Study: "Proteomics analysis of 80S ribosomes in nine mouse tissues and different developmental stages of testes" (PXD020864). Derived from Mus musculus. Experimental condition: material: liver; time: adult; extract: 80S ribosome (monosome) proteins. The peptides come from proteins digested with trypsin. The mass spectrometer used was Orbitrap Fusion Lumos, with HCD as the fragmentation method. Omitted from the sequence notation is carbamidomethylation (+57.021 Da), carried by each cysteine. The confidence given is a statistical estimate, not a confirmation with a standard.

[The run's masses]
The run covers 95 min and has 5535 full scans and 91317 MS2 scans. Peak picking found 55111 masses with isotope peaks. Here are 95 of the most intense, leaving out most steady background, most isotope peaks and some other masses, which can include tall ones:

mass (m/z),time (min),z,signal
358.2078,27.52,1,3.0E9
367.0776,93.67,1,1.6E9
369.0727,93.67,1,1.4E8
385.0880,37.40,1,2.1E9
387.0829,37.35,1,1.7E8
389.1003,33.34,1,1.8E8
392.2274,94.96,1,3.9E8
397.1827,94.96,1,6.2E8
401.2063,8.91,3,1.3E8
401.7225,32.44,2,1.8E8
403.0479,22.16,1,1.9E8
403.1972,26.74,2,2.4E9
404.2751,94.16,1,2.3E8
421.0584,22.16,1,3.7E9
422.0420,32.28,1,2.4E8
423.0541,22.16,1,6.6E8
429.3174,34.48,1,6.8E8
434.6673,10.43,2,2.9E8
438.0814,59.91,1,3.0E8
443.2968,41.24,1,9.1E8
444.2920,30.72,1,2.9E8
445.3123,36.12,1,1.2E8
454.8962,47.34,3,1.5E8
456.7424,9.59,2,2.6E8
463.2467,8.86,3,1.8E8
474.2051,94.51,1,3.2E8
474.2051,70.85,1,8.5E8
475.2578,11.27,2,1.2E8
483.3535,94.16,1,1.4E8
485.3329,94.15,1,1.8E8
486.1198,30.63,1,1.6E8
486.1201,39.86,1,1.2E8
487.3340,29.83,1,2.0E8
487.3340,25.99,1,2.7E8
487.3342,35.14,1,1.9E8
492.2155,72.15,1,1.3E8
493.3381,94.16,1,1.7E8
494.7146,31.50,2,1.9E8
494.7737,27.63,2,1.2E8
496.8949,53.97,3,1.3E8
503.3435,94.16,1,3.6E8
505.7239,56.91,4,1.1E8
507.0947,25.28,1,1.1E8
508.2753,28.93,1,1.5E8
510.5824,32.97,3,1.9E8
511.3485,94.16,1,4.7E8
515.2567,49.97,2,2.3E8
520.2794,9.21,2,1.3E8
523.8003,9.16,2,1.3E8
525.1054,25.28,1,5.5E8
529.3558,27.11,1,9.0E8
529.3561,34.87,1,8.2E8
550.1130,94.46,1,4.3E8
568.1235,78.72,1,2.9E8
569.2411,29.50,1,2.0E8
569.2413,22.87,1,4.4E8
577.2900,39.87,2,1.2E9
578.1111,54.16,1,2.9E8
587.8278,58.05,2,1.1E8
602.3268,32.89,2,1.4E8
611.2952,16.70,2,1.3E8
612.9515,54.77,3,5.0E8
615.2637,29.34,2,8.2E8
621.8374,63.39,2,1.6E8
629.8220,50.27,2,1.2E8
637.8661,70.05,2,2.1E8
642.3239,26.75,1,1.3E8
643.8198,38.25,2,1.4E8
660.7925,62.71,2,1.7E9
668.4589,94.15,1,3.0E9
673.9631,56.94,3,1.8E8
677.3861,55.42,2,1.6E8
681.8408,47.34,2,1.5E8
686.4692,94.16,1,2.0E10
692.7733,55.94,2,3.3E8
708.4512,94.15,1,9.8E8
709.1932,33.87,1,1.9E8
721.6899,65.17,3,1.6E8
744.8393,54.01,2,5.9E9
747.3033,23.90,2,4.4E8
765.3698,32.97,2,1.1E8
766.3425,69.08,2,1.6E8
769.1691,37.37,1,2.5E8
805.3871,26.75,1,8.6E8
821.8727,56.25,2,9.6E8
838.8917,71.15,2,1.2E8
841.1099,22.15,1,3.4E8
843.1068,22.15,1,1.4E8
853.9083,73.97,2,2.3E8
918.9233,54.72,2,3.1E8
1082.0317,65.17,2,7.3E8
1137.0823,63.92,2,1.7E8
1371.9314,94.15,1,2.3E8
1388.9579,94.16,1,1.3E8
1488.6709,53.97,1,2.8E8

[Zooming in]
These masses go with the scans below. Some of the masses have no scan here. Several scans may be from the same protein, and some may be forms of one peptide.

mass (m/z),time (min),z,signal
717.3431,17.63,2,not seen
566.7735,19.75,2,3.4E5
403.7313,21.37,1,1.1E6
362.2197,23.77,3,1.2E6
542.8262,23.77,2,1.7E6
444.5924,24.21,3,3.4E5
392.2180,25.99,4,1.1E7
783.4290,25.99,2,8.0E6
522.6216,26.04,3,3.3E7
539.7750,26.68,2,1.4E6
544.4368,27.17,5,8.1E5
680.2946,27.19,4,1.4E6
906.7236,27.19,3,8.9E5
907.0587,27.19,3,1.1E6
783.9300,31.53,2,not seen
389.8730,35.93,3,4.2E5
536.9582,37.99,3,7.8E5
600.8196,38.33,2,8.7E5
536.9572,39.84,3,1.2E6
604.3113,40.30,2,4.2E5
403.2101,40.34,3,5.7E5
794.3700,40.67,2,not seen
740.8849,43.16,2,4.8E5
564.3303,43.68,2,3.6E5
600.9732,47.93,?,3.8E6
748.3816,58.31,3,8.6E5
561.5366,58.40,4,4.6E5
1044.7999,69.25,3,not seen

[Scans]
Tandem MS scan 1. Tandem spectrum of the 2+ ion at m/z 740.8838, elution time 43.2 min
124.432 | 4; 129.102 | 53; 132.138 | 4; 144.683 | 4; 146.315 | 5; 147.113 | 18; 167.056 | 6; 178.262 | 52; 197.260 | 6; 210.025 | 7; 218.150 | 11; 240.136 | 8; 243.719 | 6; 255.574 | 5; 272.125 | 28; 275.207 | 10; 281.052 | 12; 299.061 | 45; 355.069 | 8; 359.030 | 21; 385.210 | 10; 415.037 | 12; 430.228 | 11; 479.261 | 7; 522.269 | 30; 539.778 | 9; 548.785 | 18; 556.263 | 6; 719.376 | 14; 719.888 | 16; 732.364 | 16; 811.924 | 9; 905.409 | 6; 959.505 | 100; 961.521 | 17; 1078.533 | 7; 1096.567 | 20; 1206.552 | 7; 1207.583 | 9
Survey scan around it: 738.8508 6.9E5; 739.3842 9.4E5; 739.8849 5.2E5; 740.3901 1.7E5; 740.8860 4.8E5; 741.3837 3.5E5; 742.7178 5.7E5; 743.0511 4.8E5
Assigned peaks: 147.113 is y1 +K, 275.207 is y2 +K, 959.505 is y8, 1096.567 is y9 +H, 548.785 is y9²⁺, 272.125 is b2 +[+43.0058]-DL, 385.210 is b3 +L, 522.269 is b4 +H, 1206.552 is b10, 129.102 is y1-H2O, 1078.533 is y9-H2O, 539.778 is y9-H2O²⁺, 732.364 is precursor-NH3²⁺, 556.263 is internal PSLEE
Peptide candidates:
#1 [+43.0058]-DLLHPSLEEEKK, speculative, 25%
Protein: Small ribosomal subunit protein eS27-like (Rps27l, Q6ZWY3), if the peptide is right

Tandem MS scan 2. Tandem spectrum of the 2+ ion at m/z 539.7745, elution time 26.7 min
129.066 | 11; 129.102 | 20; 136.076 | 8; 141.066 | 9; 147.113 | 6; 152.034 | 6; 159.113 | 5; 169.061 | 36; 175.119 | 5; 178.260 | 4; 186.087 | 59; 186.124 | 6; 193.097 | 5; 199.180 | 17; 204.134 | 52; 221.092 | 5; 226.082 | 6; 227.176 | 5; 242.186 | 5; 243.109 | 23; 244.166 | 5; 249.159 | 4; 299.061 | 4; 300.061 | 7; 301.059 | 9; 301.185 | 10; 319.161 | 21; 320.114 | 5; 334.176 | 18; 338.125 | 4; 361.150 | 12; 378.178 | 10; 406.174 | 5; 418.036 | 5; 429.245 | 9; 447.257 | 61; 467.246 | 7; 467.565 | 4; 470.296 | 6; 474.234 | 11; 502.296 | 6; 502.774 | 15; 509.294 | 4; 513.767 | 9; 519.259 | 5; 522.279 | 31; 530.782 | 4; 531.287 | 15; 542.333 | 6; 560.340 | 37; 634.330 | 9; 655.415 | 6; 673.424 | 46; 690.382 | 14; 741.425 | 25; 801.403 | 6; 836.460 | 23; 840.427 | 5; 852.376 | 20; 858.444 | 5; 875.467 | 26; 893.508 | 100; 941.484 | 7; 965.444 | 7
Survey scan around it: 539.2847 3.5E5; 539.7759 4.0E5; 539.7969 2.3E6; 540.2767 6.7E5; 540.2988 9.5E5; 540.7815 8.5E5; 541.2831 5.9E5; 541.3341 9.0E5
Assigned peaks: 147.113 is y1 +K, 852.376 is y7, 965.444 is y8 +I, 227.176 is b2 +LI, 129.102 is y1-H2O, 474.234 is y8-H2O²⁺, 467.246 is b4-NH3, 199.180 is a2
Peptide candidates:
#1 LIEQMTESK, good, 90%
Protein: RAD50-interacting protein 1 (Rint1, Q8BZ36)

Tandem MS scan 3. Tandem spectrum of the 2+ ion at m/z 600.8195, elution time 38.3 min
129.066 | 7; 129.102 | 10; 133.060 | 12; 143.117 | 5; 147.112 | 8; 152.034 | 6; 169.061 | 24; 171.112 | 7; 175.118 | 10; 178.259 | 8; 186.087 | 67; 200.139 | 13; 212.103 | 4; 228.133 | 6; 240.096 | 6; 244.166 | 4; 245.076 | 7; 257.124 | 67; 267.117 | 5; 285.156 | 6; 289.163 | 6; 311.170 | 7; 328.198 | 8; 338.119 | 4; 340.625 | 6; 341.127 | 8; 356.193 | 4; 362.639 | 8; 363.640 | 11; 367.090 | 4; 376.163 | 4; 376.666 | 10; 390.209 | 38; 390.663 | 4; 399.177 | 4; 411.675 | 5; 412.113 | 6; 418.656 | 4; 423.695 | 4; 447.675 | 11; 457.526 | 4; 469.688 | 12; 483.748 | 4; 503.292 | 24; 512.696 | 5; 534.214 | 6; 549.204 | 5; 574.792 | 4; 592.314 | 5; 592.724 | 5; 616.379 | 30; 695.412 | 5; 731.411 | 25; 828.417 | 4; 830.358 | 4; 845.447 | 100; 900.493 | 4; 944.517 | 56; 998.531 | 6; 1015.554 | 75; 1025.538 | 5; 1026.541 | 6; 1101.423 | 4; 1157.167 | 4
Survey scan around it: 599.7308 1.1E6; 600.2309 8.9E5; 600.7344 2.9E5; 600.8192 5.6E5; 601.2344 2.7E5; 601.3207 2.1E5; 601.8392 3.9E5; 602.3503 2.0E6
Assigned peaks: 175.118 is y1 +R, 289.163 is y2 +N, 390.209 is y3 +T, 503.292 is y4 +I, 616.379 is y5 +L, 731.411 is y6 +D, 845.447 is y7 +N, 944.517 is y8 +V, 1015.554 is y9 +A, 186.087 is b2 +GQ, 257.124 is b3 +A, 356.193 is b4 +V, 828.417 is y7-NH3, 998.531 is y9-NH3, 169.061 is b2-NH3, 240.096 is b3-NH3, 328.198 is a4, 592.314 is precursor-NH3²⁺, 143.117 is internal AV-CO, 171.112 is internal AV, 285.156 is internal AVN
Peptide candidates:
#1 GQAVNDLITNR, firm, 99%
Protein: Carboxylesterase 1F (Ces1f, Q91WU0)

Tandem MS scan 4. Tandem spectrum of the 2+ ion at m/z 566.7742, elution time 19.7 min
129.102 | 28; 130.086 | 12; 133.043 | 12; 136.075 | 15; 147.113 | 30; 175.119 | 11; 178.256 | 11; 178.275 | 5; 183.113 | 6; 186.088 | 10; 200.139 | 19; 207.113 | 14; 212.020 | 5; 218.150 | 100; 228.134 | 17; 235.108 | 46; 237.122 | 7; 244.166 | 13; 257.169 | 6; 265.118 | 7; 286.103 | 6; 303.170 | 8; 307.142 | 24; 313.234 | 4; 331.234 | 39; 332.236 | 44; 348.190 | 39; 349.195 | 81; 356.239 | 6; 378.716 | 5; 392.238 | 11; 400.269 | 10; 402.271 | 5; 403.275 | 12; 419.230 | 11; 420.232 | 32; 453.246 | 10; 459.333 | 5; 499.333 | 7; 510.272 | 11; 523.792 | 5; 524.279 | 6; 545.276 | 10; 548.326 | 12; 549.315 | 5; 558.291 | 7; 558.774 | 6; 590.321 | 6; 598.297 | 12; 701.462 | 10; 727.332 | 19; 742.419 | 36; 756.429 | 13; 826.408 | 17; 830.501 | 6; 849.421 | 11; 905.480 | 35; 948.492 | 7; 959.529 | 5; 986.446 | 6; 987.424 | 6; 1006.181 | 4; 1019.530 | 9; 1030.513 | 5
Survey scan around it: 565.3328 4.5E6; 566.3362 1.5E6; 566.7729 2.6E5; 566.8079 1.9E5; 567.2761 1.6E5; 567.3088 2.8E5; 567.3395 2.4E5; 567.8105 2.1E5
Assigned peaks: nothing assigned
Peptide candidates: not identified

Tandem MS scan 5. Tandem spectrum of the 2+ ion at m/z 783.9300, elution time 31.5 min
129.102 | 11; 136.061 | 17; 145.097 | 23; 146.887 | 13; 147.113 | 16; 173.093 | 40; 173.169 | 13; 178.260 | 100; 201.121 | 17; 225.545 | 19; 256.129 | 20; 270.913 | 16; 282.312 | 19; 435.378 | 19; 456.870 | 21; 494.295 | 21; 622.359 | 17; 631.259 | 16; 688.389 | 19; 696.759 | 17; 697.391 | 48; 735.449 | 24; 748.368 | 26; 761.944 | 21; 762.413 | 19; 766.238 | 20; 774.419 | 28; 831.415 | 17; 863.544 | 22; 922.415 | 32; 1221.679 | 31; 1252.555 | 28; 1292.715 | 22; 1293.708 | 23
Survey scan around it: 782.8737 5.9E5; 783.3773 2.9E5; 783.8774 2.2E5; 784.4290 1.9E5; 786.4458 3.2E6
Assigned peaks: 147.113 is y1 +K, 494.295 is y4 +FSL, 622.359 is y5 +Q, 735.449 is y6 +L, 863.544 is y7 +K, 1221.679 is y10 +DDK, 1292.715 is y11 +A, 697.391 is y12²⁺ +T, 173.093 is b2 +TA, 831.415 is b8, 129.102 is y1-H2O, 688.389 is y12-H2O²⁺, 256.129 is b3-H2O, 145.097 is a2, 774.419 is precursor-H2O²⁺, 1293.708 is y11 M+1
Peptide candidates:
#1 TATADDKKLQFSLK picked at isotope +1, firm, 99%
Protein: Transcription factor BTF3 (Btf3, Q64152)

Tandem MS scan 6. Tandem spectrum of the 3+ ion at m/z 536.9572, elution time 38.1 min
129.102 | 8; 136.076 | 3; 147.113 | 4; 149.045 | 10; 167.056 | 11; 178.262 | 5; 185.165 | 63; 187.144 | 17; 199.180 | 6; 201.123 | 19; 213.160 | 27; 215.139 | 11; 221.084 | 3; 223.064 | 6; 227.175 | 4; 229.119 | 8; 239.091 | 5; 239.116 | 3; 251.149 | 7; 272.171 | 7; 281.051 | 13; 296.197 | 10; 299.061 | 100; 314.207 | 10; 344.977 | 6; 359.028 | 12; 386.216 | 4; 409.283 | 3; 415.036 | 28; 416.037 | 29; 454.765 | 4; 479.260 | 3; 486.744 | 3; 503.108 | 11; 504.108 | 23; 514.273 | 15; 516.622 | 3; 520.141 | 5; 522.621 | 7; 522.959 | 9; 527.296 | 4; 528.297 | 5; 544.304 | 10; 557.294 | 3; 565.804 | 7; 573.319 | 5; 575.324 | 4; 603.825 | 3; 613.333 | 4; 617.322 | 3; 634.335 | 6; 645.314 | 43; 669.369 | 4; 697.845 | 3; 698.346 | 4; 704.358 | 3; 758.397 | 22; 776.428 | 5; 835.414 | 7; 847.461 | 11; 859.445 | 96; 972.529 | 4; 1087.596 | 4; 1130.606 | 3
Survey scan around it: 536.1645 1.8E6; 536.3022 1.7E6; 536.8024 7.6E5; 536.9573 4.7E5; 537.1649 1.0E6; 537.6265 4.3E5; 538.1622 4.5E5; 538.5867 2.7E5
Assigned peaks: 147.113 is y1 +K, 1130.606 is y9, 565.804 is y9²⁺, 634.335 is y10²⁺ +H, 229.119 is b2 +DL, 479.260 is b4 +LH, 776.428 is b7 +PSL, 129.102 is y1-H2O, 557.294 is y9-NH3²⁺, 201.123 is a2, 314.207 is a3
Peptide candidates:
#1 DLLHPSLEEEK[+43.0058]KK, speculative, 25%
#2 DLLHPSLEEEKK[+43.0058]K, speculative, 15%
Protein: Small ribosomal subunit protein eS27-like (Rps27l, Q6ZWY3), if the peptide is right

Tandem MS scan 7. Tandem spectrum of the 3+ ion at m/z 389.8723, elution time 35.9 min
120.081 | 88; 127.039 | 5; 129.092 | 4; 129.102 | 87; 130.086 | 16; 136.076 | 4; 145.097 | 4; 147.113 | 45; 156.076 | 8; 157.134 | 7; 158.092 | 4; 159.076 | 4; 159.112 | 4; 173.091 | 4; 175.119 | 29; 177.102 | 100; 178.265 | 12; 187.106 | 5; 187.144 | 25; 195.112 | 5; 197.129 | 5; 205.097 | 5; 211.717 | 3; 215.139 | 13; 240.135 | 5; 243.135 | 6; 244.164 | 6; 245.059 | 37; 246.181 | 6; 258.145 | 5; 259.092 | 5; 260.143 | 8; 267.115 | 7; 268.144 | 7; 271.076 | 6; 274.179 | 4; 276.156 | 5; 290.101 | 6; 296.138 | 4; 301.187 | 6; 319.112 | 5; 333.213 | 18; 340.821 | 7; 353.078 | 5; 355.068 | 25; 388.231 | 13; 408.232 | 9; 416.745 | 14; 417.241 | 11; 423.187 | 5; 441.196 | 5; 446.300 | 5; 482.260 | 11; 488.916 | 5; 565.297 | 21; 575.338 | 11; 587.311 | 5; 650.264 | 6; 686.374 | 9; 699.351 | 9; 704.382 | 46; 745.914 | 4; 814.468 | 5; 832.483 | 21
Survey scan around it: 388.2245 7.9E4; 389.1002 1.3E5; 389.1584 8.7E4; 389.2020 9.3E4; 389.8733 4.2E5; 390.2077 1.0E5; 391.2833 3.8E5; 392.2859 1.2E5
Assigned peaks: 147.113 is y1 +K, 246.181 is y2 +V, 333.213 is y3 +S, 446.300 is y4 +L, 575.338 is y5 +E, 704.382 is y6 +E, 832.483 is y7 +K, 416.745 is y7²⁺, 482.260 is y8²⁺ +M, 205.097 is b2 +GF, 129.102 is y1-H2O, 130.086 is y1-NH3, 215.139 is y4-NH3²⁺, 686.374 is y6-H2O, 814.468 is y7-H2O, 408.232 is y7-NH3²⁺, 177.102 is a2, 159.112 is internal SV-CO, 187.106 is internal SV, 240.135 is internal KE-H2O, 243.135 is internal EL, 258.145 is internal KE, 259.092 is internal EE, 260.143 is internal MK, 120.081 is Imm-F
Peptide candidates:
#1 GFMKEELSVK, firm, 99%
Protein: Cystathionine beta-synthase (Cbs, Q91WT9)

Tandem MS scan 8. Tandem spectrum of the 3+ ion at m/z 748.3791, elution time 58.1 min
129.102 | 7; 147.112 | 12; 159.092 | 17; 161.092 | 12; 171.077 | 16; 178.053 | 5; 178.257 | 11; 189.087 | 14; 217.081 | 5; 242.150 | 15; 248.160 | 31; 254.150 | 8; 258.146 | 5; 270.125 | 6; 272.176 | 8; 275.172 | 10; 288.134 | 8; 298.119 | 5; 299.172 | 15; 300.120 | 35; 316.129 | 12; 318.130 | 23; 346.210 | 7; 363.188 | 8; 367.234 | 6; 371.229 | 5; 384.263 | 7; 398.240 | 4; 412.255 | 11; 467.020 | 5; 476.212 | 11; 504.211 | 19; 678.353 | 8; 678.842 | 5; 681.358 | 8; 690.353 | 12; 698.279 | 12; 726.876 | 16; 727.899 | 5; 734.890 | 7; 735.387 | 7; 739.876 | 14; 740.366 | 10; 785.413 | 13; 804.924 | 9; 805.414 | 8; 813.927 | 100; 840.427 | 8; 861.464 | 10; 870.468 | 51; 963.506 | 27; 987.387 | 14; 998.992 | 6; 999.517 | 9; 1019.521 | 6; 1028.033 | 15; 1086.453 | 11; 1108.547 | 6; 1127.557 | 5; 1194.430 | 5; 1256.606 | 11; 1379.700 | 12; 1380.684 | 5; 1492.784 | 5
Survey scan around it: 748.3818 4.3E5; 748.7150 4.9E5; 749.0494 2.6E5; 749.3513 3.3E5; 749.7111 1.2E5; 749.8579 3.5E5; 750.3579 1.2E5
Assigned peaks: 147.112 is y1 +K, 248.160 is y2 +T, 363.188 is y3 +D, 999.517 is y8, 1256.606 is y10 +EQ, 678.353 is y11²⁺ +V, 734.890 is y12²⁺ +L, 785.413 is y13²⁺ +T, 813.927 is y14²⁺ +G, 870.468 is y15²⁺ +I, 963.506 is y16²⁺ +W, 1028.033 is y17²⁺ +E, 189.087 is b2 +TS, 318.130 is b3 +E, 504.211 is b4 +W, 129.102 is y1-H2O, 804.924 is y14-H2O²⁺, 805.414 is y14-NH3²⁺, 861.464 is y15-H2O²⁺, 1019.521 is y17-NH3²⁺, 171.077 is b2-H2O, 300.120 is b3-H2O, 161.092 is a2, 476.212 is a4, 217.081 is internal SE, 288.134 is internal EW-CO, 298.119 is internal EW-H2O, 316.129 is internal EW, 371.229 is internal GTLV, 159.092 is Imm-W, 735.387 is y12²⁺ M+1
Peptide candidates:
#1 TSEWIGTLVEQHRETLDTK, firm, 99%
Protein: 3 beta-hydroxysteroid dehydrogenase/Delta 5-->4-isomerase type 3 (Hsd3b3, P26150) (or a close relative)

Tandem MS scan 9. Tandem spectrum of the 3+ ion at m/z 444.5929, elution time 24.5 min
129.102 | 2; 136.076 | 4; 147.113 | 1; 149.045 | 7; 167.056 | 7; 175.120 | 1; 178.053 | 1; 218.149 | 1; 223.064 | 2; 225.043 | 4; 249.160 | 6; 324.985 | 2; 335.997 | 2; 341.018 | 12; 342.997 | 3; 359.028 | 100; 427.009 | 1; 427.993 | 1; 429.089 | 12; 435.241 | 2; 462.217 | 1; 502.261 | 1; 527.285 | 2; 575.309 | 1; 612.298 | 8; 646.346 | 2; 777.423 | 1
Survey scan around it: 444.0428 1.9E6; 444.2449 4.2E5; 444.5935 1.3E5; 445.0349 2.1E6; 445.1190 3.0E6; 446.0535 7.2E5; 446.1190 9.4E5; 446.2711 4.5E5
Assigned peaks: 175.120 is y1 +R, 502.261 is y4 +PET, 777.423 is y6 +FK
Peptide candidates:
#1 VLDKVFKPETR, good, 90%
Protein: 3 beta-hydroxysteroid dehydrogenase/Delta 5-->4-isomerase type 3 (Hsd3b3, P26150)

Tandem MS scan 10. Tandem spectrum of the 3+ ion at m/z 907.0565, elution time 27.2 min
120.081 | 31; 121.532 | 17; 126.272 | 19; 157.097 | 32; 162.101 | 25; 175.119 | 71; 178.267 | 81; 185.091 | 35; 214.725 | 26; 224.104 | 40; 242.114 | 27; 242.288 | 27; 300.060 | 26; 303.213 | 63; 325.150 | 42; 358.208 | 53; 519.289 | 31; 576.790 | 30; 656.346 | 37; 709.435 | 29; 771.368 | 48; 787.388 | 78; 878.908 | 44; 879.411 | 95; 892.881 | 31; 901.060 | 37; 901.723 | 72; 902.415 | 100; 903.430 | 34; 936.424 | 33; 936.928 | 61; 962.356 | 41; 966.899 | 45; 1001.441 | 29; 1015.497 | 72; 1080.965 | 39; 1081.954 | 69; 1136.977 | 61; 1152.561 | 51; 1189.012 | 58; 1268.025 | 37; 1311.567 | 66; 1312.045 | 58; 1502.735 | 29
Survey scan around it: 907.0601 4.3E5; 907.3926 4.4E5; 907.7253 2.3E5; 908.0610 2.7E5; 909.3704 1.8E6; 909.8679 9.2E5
Assigned peaks: 175.119 is y1 +R, 303.213 is y2 +K, 519.289 is y4 +SE, 656.346 is y5 +H, 787.388 is y6 +M, 902.415 is y7 +D, 1015.497 is y8 +L, 1152.561 is y9 +H, 576.790 is y9²⁺, 771.368 is y13²⁺, 878.908 is y16²⁺ +GSA, 936.424 is y17²⁺ +D, 1080.965 is y19²⁺ +CE, 185.091 is b2 +PS, 242.114 is b3 +G, 962.356 is b9, 224.104 is b3-H2O, 325.150 is b4-H2O, 157.097 is a2, 901.060 is precursor-NH3³⁺, 120.081 is Imm-F, 879.411 is y16²⁺ M+1, 936.928 is y17²⁺ M+1
Peptide candidates:
#1 PSGTSQCEDGSAGGFQHLDMHSEKR picked at isotope +1, fair, 80%
#2 PSGTSQ[+0.9840]CEDGSAGGFQHLDMHSEKR, speculative, 10%
Protein: Cystathionine beta-synthase (Cbs, Q91WT9)

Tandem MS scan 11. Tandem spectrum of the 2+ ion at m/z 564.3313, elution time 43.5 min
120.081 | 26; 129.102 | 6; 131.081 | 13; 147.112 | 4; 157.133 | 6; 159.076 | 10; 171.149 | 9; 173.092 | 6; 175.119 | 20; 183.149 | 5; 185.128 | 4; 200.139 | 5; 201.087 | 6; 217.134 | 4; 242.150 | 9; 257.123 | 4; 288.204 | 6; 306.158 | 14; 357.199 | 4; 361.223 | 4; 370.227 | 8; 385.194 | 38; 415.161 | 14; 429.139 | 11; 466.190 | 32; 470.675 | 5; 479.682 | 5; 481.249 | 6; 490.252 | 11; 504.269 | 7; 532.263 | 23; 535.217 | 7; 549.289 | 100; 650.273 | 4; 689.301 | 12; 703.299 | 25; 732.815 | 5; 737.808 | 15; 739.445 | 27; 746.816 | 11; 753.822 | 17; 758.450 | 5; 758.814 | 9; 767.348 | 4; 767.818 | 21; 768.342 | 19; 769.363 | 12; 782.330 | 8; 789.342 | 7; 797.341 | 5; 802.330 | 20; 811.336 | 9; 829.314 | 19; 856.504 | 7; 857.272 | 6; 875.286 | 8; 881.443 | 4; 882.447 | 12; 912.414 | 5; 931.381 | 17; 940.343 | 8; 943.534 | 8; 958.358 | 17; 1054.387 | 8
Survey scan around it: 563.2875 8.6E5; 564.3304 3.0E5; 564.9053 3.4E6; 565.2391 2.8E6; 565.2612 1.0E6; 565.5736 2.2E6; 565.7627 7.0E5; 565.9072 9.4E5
Assigned peaks: 175.119 is y1 +R, 288.204 is y2 +I, 758.450 is y6, 257.123 is b2 +[+43.0058]-NV
Peptide candidates:
#1 [+43.0058]-NVLINKDIR, speculative, 30%
Protein: Calreticulin (Calr, P14211), if the peptide is right

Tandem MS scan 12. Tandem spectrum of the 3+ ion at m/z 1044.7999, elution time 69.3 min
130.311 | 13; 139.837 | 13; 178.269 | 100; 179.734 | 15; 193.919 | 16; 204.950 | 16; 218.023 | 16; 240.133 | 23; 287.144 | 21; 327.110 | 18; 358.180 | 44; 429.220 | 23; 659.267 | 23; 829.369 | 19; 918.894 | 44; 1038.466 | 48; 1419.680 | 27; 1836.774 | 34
Assigned peaks: 1419.680 is y13, 1836.774 is y16 +PCC, 918.894 is y16²⁺, 1038.466 is y19²⁺ +PAA, 287.144 is b2 +[+42.0106]-ML, 358.180 is b3 +A, 429.220 is b4 +A, 659.267 is b6 +DD, 829.369 is b8 +IG, 240.133 is internal PAA
Peptide candidates:
#1 [+42.0106]-MLAADDIGEVPAAPCCPESGDETKNTDVK, good, 90%
Protein: RAD50-interacting protein 1 (Rint1, Q8BZ36)

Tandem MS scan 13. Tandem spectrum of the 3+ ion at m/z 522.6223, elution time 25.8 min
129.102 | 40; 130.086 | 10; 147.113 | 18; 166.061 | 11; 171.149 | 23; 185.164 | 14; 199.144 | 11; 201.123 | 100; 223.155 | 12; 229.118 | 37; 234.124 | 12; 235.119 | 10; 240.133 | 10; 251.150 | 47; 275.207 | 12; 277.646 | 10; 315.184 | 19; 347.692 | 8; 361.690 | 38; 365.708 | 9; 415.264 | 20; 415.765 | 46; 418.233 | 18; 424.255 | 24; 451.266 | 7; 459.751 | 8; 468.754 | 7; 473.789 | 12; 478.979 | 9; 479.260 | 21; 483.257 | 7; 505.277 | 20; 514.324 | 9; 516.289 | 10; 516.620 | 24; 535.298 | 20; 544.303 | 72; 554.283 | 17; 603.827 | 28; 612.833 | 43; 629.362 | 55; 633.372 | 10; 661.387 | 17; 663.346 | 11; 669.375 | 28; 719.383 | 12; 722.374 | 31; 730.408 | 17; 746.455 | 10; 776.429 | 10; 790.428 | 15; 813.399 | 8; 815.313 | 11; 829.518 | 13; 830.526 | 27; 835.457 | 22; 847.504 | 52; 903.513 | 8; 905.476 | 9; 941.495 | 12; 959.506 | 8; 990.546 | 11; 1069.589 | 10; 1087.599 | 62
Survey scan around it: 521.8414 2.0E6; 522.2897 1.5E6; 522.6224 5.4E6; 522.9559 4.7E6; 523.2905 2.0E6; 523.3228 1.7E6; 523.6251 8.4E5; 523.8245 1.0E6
Assigned peaks: 147.113 is y1 +K, 275.207 is y2 +K, 661.387 is y5 +EEK, 790.428 is y6 +E, 903.513 is y7 +L, 990.546 is y8 +S, 1087.599 is y9 +P, 544.303 is y9²⁺, 612.833 is y10²⁺ +H, 669.375 is y11²⁺ +L, 229.118 is b2 +DL, 479.260 is b4 +LH, 240.133 is b4²⁺, 663.346 is b6 +PS, 776.429 is b7 +L, 905.476 is b8 +E, 129.102 is y1-H2O, 130.086 is y1-NH3, 1069.589 is y9-H2O, 535.298 is y9-H2O²⁺, 603.827 is y10-H2O²⁺, 201.123 is a2, 451.266 is a4, 516.620 is precursor-H2O³⁺, 223.155 is internal LH-CO, 235.119 is internal HP, 251.150 is internal LH
Peptide candidates:
#1 DLLHPSLEEEKKK, firm, 99%
Protein: Small ribosomal subunit protein eS27-like (Rps27l, Q6ZWY3)
Further peaks fit a co-eluting peptide: VVTIKPGGFK (2+), giving 199.144 is b2, 505.277 is y5, 633.372 is y6, 746.455 is y7, 847.504 is y8

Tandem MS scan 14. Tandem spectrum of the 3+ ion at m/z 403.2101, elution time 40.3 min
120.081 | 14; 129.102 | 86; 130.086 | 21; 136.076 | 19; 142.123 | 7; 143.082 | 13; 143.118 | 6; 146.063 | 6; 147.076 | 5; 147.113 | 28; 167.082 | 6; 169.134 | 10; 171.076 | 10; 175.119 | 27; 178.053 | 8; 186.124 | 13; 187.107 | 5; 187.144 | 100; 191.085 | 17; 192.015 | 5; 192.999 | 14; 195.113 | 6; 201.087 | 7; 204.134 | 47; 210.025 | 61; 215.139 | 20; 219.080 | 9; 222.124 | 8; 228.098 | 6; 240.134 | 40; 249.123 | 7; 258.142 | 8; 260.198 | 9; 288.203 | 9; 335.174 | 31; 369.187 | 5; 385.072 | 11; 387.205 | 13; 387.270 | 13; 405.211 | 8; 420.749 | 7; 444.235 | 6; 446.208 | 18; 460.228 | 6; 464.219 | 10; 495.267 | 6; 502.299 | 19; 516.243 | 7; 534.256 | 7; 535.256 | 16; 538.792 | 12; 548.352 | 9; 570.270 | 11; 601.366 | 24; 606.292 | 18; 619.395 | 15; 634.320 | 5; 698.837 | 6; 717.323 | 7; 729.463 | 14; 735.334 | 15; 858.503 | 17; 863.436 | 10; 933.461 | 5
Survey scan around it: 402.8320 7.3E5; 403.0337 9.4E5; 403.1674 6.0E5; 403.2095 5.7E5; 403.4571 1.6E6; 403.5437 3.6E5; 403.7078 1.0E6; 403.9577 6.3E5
Assigned peaks: 175.119 is y1 +R, 288.203 is y2 +L, 387.270 is y3 +V, 502.299 is y4 +D, 601.366 is y5 +V, 729.463 is y6 +K, 858.503 is y7 +E, 538.792 is y9²⁺ +SM, 219.080 is b2 +MS, 420.749 is y7-H2O²⁺, 191.085 is a2
Peptide candidates:
#1 MSMEKVDVLR, firm, 99%
Protein: Cystathionine beta-synthase (Cbs, Q91WT9)

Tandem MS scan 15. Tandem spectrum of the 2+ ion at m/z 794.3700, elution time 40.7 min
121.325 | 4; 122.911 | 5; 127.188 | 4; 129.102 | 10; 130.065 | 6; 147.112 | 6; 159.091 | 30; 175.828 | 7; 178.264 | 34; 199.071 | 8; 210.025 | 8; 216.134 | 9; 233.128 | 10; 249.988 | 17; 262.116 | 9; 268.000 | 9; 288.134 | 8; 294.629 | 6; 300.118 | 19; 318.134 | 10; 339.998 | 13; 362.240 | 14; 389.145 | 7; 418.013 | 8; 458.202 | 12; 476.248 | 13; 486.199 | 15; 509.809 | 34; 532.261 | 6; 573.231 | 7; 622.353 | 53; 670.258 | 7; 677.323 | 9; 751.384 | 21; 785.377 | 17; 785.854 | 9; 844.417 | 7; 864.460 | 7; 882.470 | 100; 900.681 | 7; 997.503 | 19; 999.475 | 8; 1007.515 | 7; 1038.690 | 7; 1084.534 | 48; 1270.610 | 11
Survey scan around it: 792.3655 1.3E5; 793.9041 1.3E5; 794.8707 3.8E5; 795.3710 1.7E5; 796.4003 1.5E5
Assigned peaks: 147.112 is y1 +K, 362.240 is y3 +SK, 622.353 is y5 +PY, 882.470 is y7 +PY, 997.503 is y8 +D, 1084.534 is y9 +S, 1270.610 is y10 +W, 318.134 is b3 +EST, 129.102 is y1-H2O, 864.460 is y7-H2O, 677.323 is y11-H2O²⁺, 199.071 is b2-H2O, 300.118 is b3-H2O, 486.199 is b4-H2O, 573.231 is b5-H2O, 785.377 is precursor-H2O²⁺, 785.854 is precursor-NH3²⁺, 216.134 is internal SK, 288.134 is internal TW, 389.145 is internal WSD, 476.248 is internal PYSK, 159.091 is Imm-W
Peptide candidates:
#1 ESTWSDPYPYSKK, firm, 99%
Protein: 3 beta-hydroxysteroid dehydrogenase/Delta 5-->4-isomerase type 3 (Hsd3b3, P26150) (or a close relative)

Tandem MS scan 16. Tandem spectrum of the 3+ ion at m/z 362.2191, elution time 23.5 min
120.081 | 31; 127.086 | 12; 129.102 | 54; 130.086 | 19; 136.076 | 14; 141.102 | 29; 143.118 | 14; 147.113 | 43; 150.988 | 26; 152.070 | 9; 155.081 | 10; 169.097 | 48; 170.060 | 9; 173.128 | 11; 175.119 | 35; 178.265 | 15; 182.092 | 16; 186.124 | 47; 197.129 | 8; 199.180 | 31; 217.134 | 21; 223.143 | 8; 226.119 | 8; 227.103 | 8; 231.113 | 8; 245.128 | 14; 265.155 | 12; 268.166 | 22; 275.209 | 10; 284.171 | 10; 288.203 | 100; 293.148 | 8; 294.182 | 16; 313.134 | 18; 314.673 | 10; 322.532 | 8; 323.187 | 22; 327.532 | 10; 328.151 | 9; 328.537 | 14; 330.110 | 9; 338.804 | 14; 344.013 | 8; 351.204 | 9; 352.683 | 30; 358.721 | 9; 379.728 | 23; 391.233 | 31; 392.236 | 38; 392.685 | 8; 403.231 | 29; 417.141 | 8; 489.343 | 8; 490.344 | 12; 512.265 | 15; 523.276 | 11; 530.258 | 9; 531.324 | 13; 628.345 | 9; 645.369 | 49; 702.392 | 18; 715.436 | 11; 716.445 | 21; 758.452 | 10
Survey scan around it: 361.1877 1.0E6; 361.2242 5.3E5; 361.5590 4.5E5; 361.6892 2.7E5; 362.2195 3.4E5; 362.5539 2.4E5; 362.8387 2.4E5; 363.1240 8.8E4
Assigned peaks: 175.119 is y1 +R, 288.203 is y2 +I, 403.231 is y3 +D, 531.324 is y4 +K, 645.369 is y5 +N, 323.187 is y5²⁺, 758.452 is y6 +I, 379.728 is y6²⁺, 628.345 is y5-NH3, 314.673 is y5-NH3²⁺, 186.124 is a2
Peptide candidates:
#1 NVLINKDIR, firm, 99%
Protein: Calreticulin (Calr, P14211)

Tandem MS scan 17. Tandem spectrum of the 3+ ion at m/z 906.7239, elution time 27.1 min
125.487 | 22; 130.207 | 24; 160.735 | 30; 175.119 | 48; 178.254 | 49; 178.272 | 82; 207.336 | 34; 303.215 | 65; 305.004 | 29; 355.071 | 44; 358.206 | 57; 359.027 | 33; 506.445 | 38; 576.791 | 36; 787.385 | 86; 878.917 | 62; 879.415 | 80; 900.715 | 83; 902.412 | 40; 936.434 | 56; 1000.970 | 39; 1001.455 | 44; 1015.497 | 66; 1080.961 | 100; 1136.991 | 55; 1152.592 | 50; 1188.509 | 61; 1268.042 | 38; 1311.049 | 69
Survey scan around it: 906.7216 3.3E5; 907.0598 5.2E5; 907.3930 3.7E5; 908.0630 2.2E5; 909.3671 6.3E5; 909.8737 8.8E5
Assigned peaks: 175.119 is y1 +R, 303.215 is y2 +K, 787.385 is y6, 902.412 is y7 +D, 1015.497 is y8 +L, 576.791 is y9²⁺ +H, 878.917 is y16²⁺, 936.434 is y17²⁺ +D, 1080.961 is y19²⁺ +CE, 1188.509 is y21²⁺ +SQ, 1311.049 is y24²⁺ +SGT, 900.715 is precursor-H2O³⁺, 879.415 is y16²⁺ M+1
Peptide candidates:
#1 PSGTSQCEDGSAGGFQHLDMHSEKR, good, 90%
Protein: Cystathionine beta-synthase (Cbs, Q91WT9)

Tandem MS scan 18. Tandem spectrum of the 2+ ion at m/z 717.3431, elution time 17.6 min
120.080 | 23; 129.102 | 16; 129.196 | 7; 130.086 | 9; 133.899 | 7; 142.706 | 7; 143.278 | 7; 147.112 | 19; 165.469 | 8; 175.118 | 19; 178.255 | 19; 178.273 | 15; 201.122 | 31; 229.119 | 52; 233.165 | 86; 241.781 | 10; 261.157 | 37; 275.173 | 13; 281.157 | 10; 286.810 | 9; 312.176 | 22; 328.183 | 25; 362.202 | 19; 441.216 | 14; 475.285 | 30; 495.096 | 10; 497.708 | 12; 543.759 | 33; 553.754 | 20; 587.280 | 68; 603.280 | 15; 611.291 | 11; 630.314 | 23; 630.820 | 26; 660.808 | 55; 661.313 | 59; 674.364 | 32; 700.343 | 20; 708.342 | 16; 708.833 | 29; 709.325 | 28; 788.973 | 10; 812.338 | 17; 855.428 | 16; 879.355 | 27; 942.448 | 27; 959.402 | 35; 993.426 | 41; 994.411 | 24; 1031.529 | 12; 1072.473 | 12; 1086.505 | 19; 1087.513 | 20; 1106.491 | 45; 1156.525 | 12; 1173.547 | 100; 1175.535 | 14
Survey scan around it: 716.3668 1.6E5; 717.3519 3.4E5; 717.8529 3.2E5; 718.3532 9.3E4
Assigned peaks: 175.118 is y1 +R, 312.176 is y2 +H, 441.216 is y3 +E, 879.355 is y7, 993.426 is y8 +N, 1106.491 is y9 +L, 553.754 is y9²⁺, 603.280 is y10²⁺ +V, 229.119 is b2 +DI, 328.183 is b3 +V, 201.122 is a2, 708.342 is precursor-H2O²⁺, 708.833 is precursor-NH3²⁺
Peptide candidates:
#1 DIVLNGHEDEHR, firm, 99%
Protein: 3 beta-hydroxysteroid dehydrogenase/Delta 5-->4-isomerase type 3 (Hsd3b3, P26150)
Further peaks fit a co-eluting peptide: IFSGSSHQDLSQK (2+), giving 147.112 is y1, 261.157 is b2, 362.202 is y3, 475.285 is y4, 855.428 is y7, 1086.505 is y10, 1173.547 is y11

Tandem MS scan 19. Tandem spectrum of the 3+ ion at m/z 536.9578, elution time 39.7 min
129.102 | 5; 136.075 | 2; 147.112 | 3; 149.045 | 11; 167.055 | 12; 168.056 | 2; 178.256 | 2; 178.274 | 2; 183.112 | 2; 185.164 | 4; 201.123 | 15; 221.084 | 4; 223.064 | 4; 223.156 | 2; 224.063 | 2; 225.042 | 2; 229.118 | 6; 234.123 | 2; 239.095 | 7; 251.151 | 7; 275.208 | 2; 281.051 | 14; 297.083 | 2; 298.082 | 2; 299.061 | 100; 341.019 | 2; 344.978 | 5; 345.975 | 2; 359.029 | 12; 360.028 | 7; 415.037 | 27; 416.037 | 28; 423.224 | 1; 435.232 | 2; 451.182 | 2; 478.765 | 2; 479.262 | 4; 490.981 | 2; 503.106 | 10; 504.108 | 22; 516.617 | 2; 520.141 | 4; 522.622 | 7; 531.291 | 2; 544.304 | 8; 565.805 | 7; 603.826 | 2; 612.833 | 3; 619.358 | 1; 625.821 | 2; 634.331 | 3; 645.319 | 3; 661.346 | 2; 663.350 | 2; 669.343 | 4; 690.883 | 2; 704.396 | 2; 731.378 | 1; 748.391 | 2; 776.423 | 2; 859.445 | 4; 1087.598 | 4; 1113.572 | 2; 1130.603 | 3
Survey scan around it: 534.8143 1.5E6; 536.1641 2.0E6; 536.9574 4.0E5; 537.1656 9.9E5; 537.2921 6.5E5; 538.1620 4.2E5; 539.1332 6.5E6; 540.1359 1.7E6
Assigned peaks: 147.112 is y1 +K, 275.208 is y2 +K, 704.396 is y5 +EEK[+43.0058], 1130.603 is y9, 565.805 is y9²⁺, 634.331 is y10²⁺ +H, 423.224 is y10³⁺, 690.883 is y11²⁺ +L, 229.118 is b2 +DL, 479.262 is b4 +LH, 663.350 is b6 +PS, 776.423 is b7 +L, 129.102 is y1-H2O, 1113.572 is y9-NH3, 625.821 is y10-NH3²⁺, 201.123 is a2, 531.291 is precursor-NH3³⁺
Peptide candidates:
#1 DLLHPSLEEEK[+43.0058]KK, speculative, 35%
Protein: Small ribosomal subunit protein eS27-like (Rps27l, Q6ZWY3), if the peptide is right

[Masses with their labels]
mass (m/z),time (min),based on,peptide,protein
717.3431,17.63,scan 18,DIVLNGHEDEHR,Hsd3b3
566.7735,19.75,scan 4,unknown,-
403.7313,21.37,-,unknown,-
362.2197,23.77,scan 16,NVLINKDIR,Calr
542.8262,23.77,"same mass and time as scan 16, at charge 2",NVLINKDIR,Calr
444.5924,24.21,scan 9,VLDKVFKPETR,Hsd3b3
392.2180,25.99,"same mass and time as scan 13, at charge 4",DLLHPSLEEEKKK,Rps27l
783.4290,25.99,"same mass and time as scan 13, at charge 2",DLLHPSLEEEKKK,Rps27l
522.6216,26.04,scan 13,DLLHPSLEEEKKK,Rps27l
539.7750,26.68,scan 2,LIEQMTESK,Rint1
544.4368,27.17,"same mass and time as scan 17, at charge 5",PSGTSQCEDGSAGGFQHLDMHSEKR,Cbs
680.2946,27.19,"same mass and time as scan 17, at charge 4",PSGTSQCEDGSAGGFQHLDMHSEKR,Cbs
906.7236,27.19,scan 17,PSGTSQCEDGSAGGFQHLDMHSEKR,Cbs
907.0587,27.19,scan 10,PSGTSQCEDGSAGGFQHLDMHSEKR picked at isotope +1 (uncertain),Cbs
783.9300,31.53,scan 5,TATADDKKLQFSLK picked at isotope +1,Btf3
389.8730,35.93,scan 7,GFMKEELSVK,Cbs
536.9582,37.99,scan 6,DLLHPSLEEEK[+43.0058]KK (only a guess),"Rps27l, if the peptide is right"
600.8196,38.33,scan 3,GQAVNDLITNR,Ces1f
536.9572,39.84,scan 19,DLLHPSLEEEK[+43.0058]KK (only a guess),"Rps27l, if the peptide is right"
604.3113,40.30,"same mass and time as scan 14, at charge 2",MSMEKVDVLR,Cbs
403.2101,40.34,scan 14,MSMEKVDVLR,Cbs
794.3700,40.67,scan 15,ESTWSDPYPYSKK,Hsd3b3 (or a close relative)
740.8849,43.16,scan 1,[+43.0058]-DLLHPSLEEEKK (only a guess),"Rps27l, if the peptide is right"
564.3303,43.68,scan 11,[+43.0058]-NVLINKDIR (only a guess),"Calr, if the peptide is right"
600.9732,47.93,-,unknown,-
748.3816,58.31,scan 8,TSEWIGTLVEQHRETLDTK,Hsd3b3 (or a close relative)
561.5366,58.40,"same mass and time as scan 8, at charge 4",TSEWIGTLVEQHRETLDTK,Hsd3b3 (or a close relative)
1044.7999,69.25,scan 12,[+42.0106]-MLAADDIGEVPAAPCCPESGDETKNTDVK,Rint1

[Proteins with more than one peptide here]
- Scans 2 and 12: 2 peptides of RAD50-interacting protein 1 (Rint1, Q8BZ36). These scans cover residues 1-29 and 77-85 of its 792 residues.
- Scans 7, 10, 14 and 17: 3 peptides of Cystathionine beta-synthase (Cbs, Q91WT9). These scans cover residues 2-26, 170-179 and 392-401 of its 561 residues.
- Scans 8, 9, 15 and 18: 4 peptides of 3 beta-hydroxysteroid dehydrogenase/Delta 5-->4-isomerase type 3 (Hsd3b3, P26150). These scans cover residues 34-44, 136-160 and 353-371 of its 373 residues. 2 of the peptides could also come from a close relative.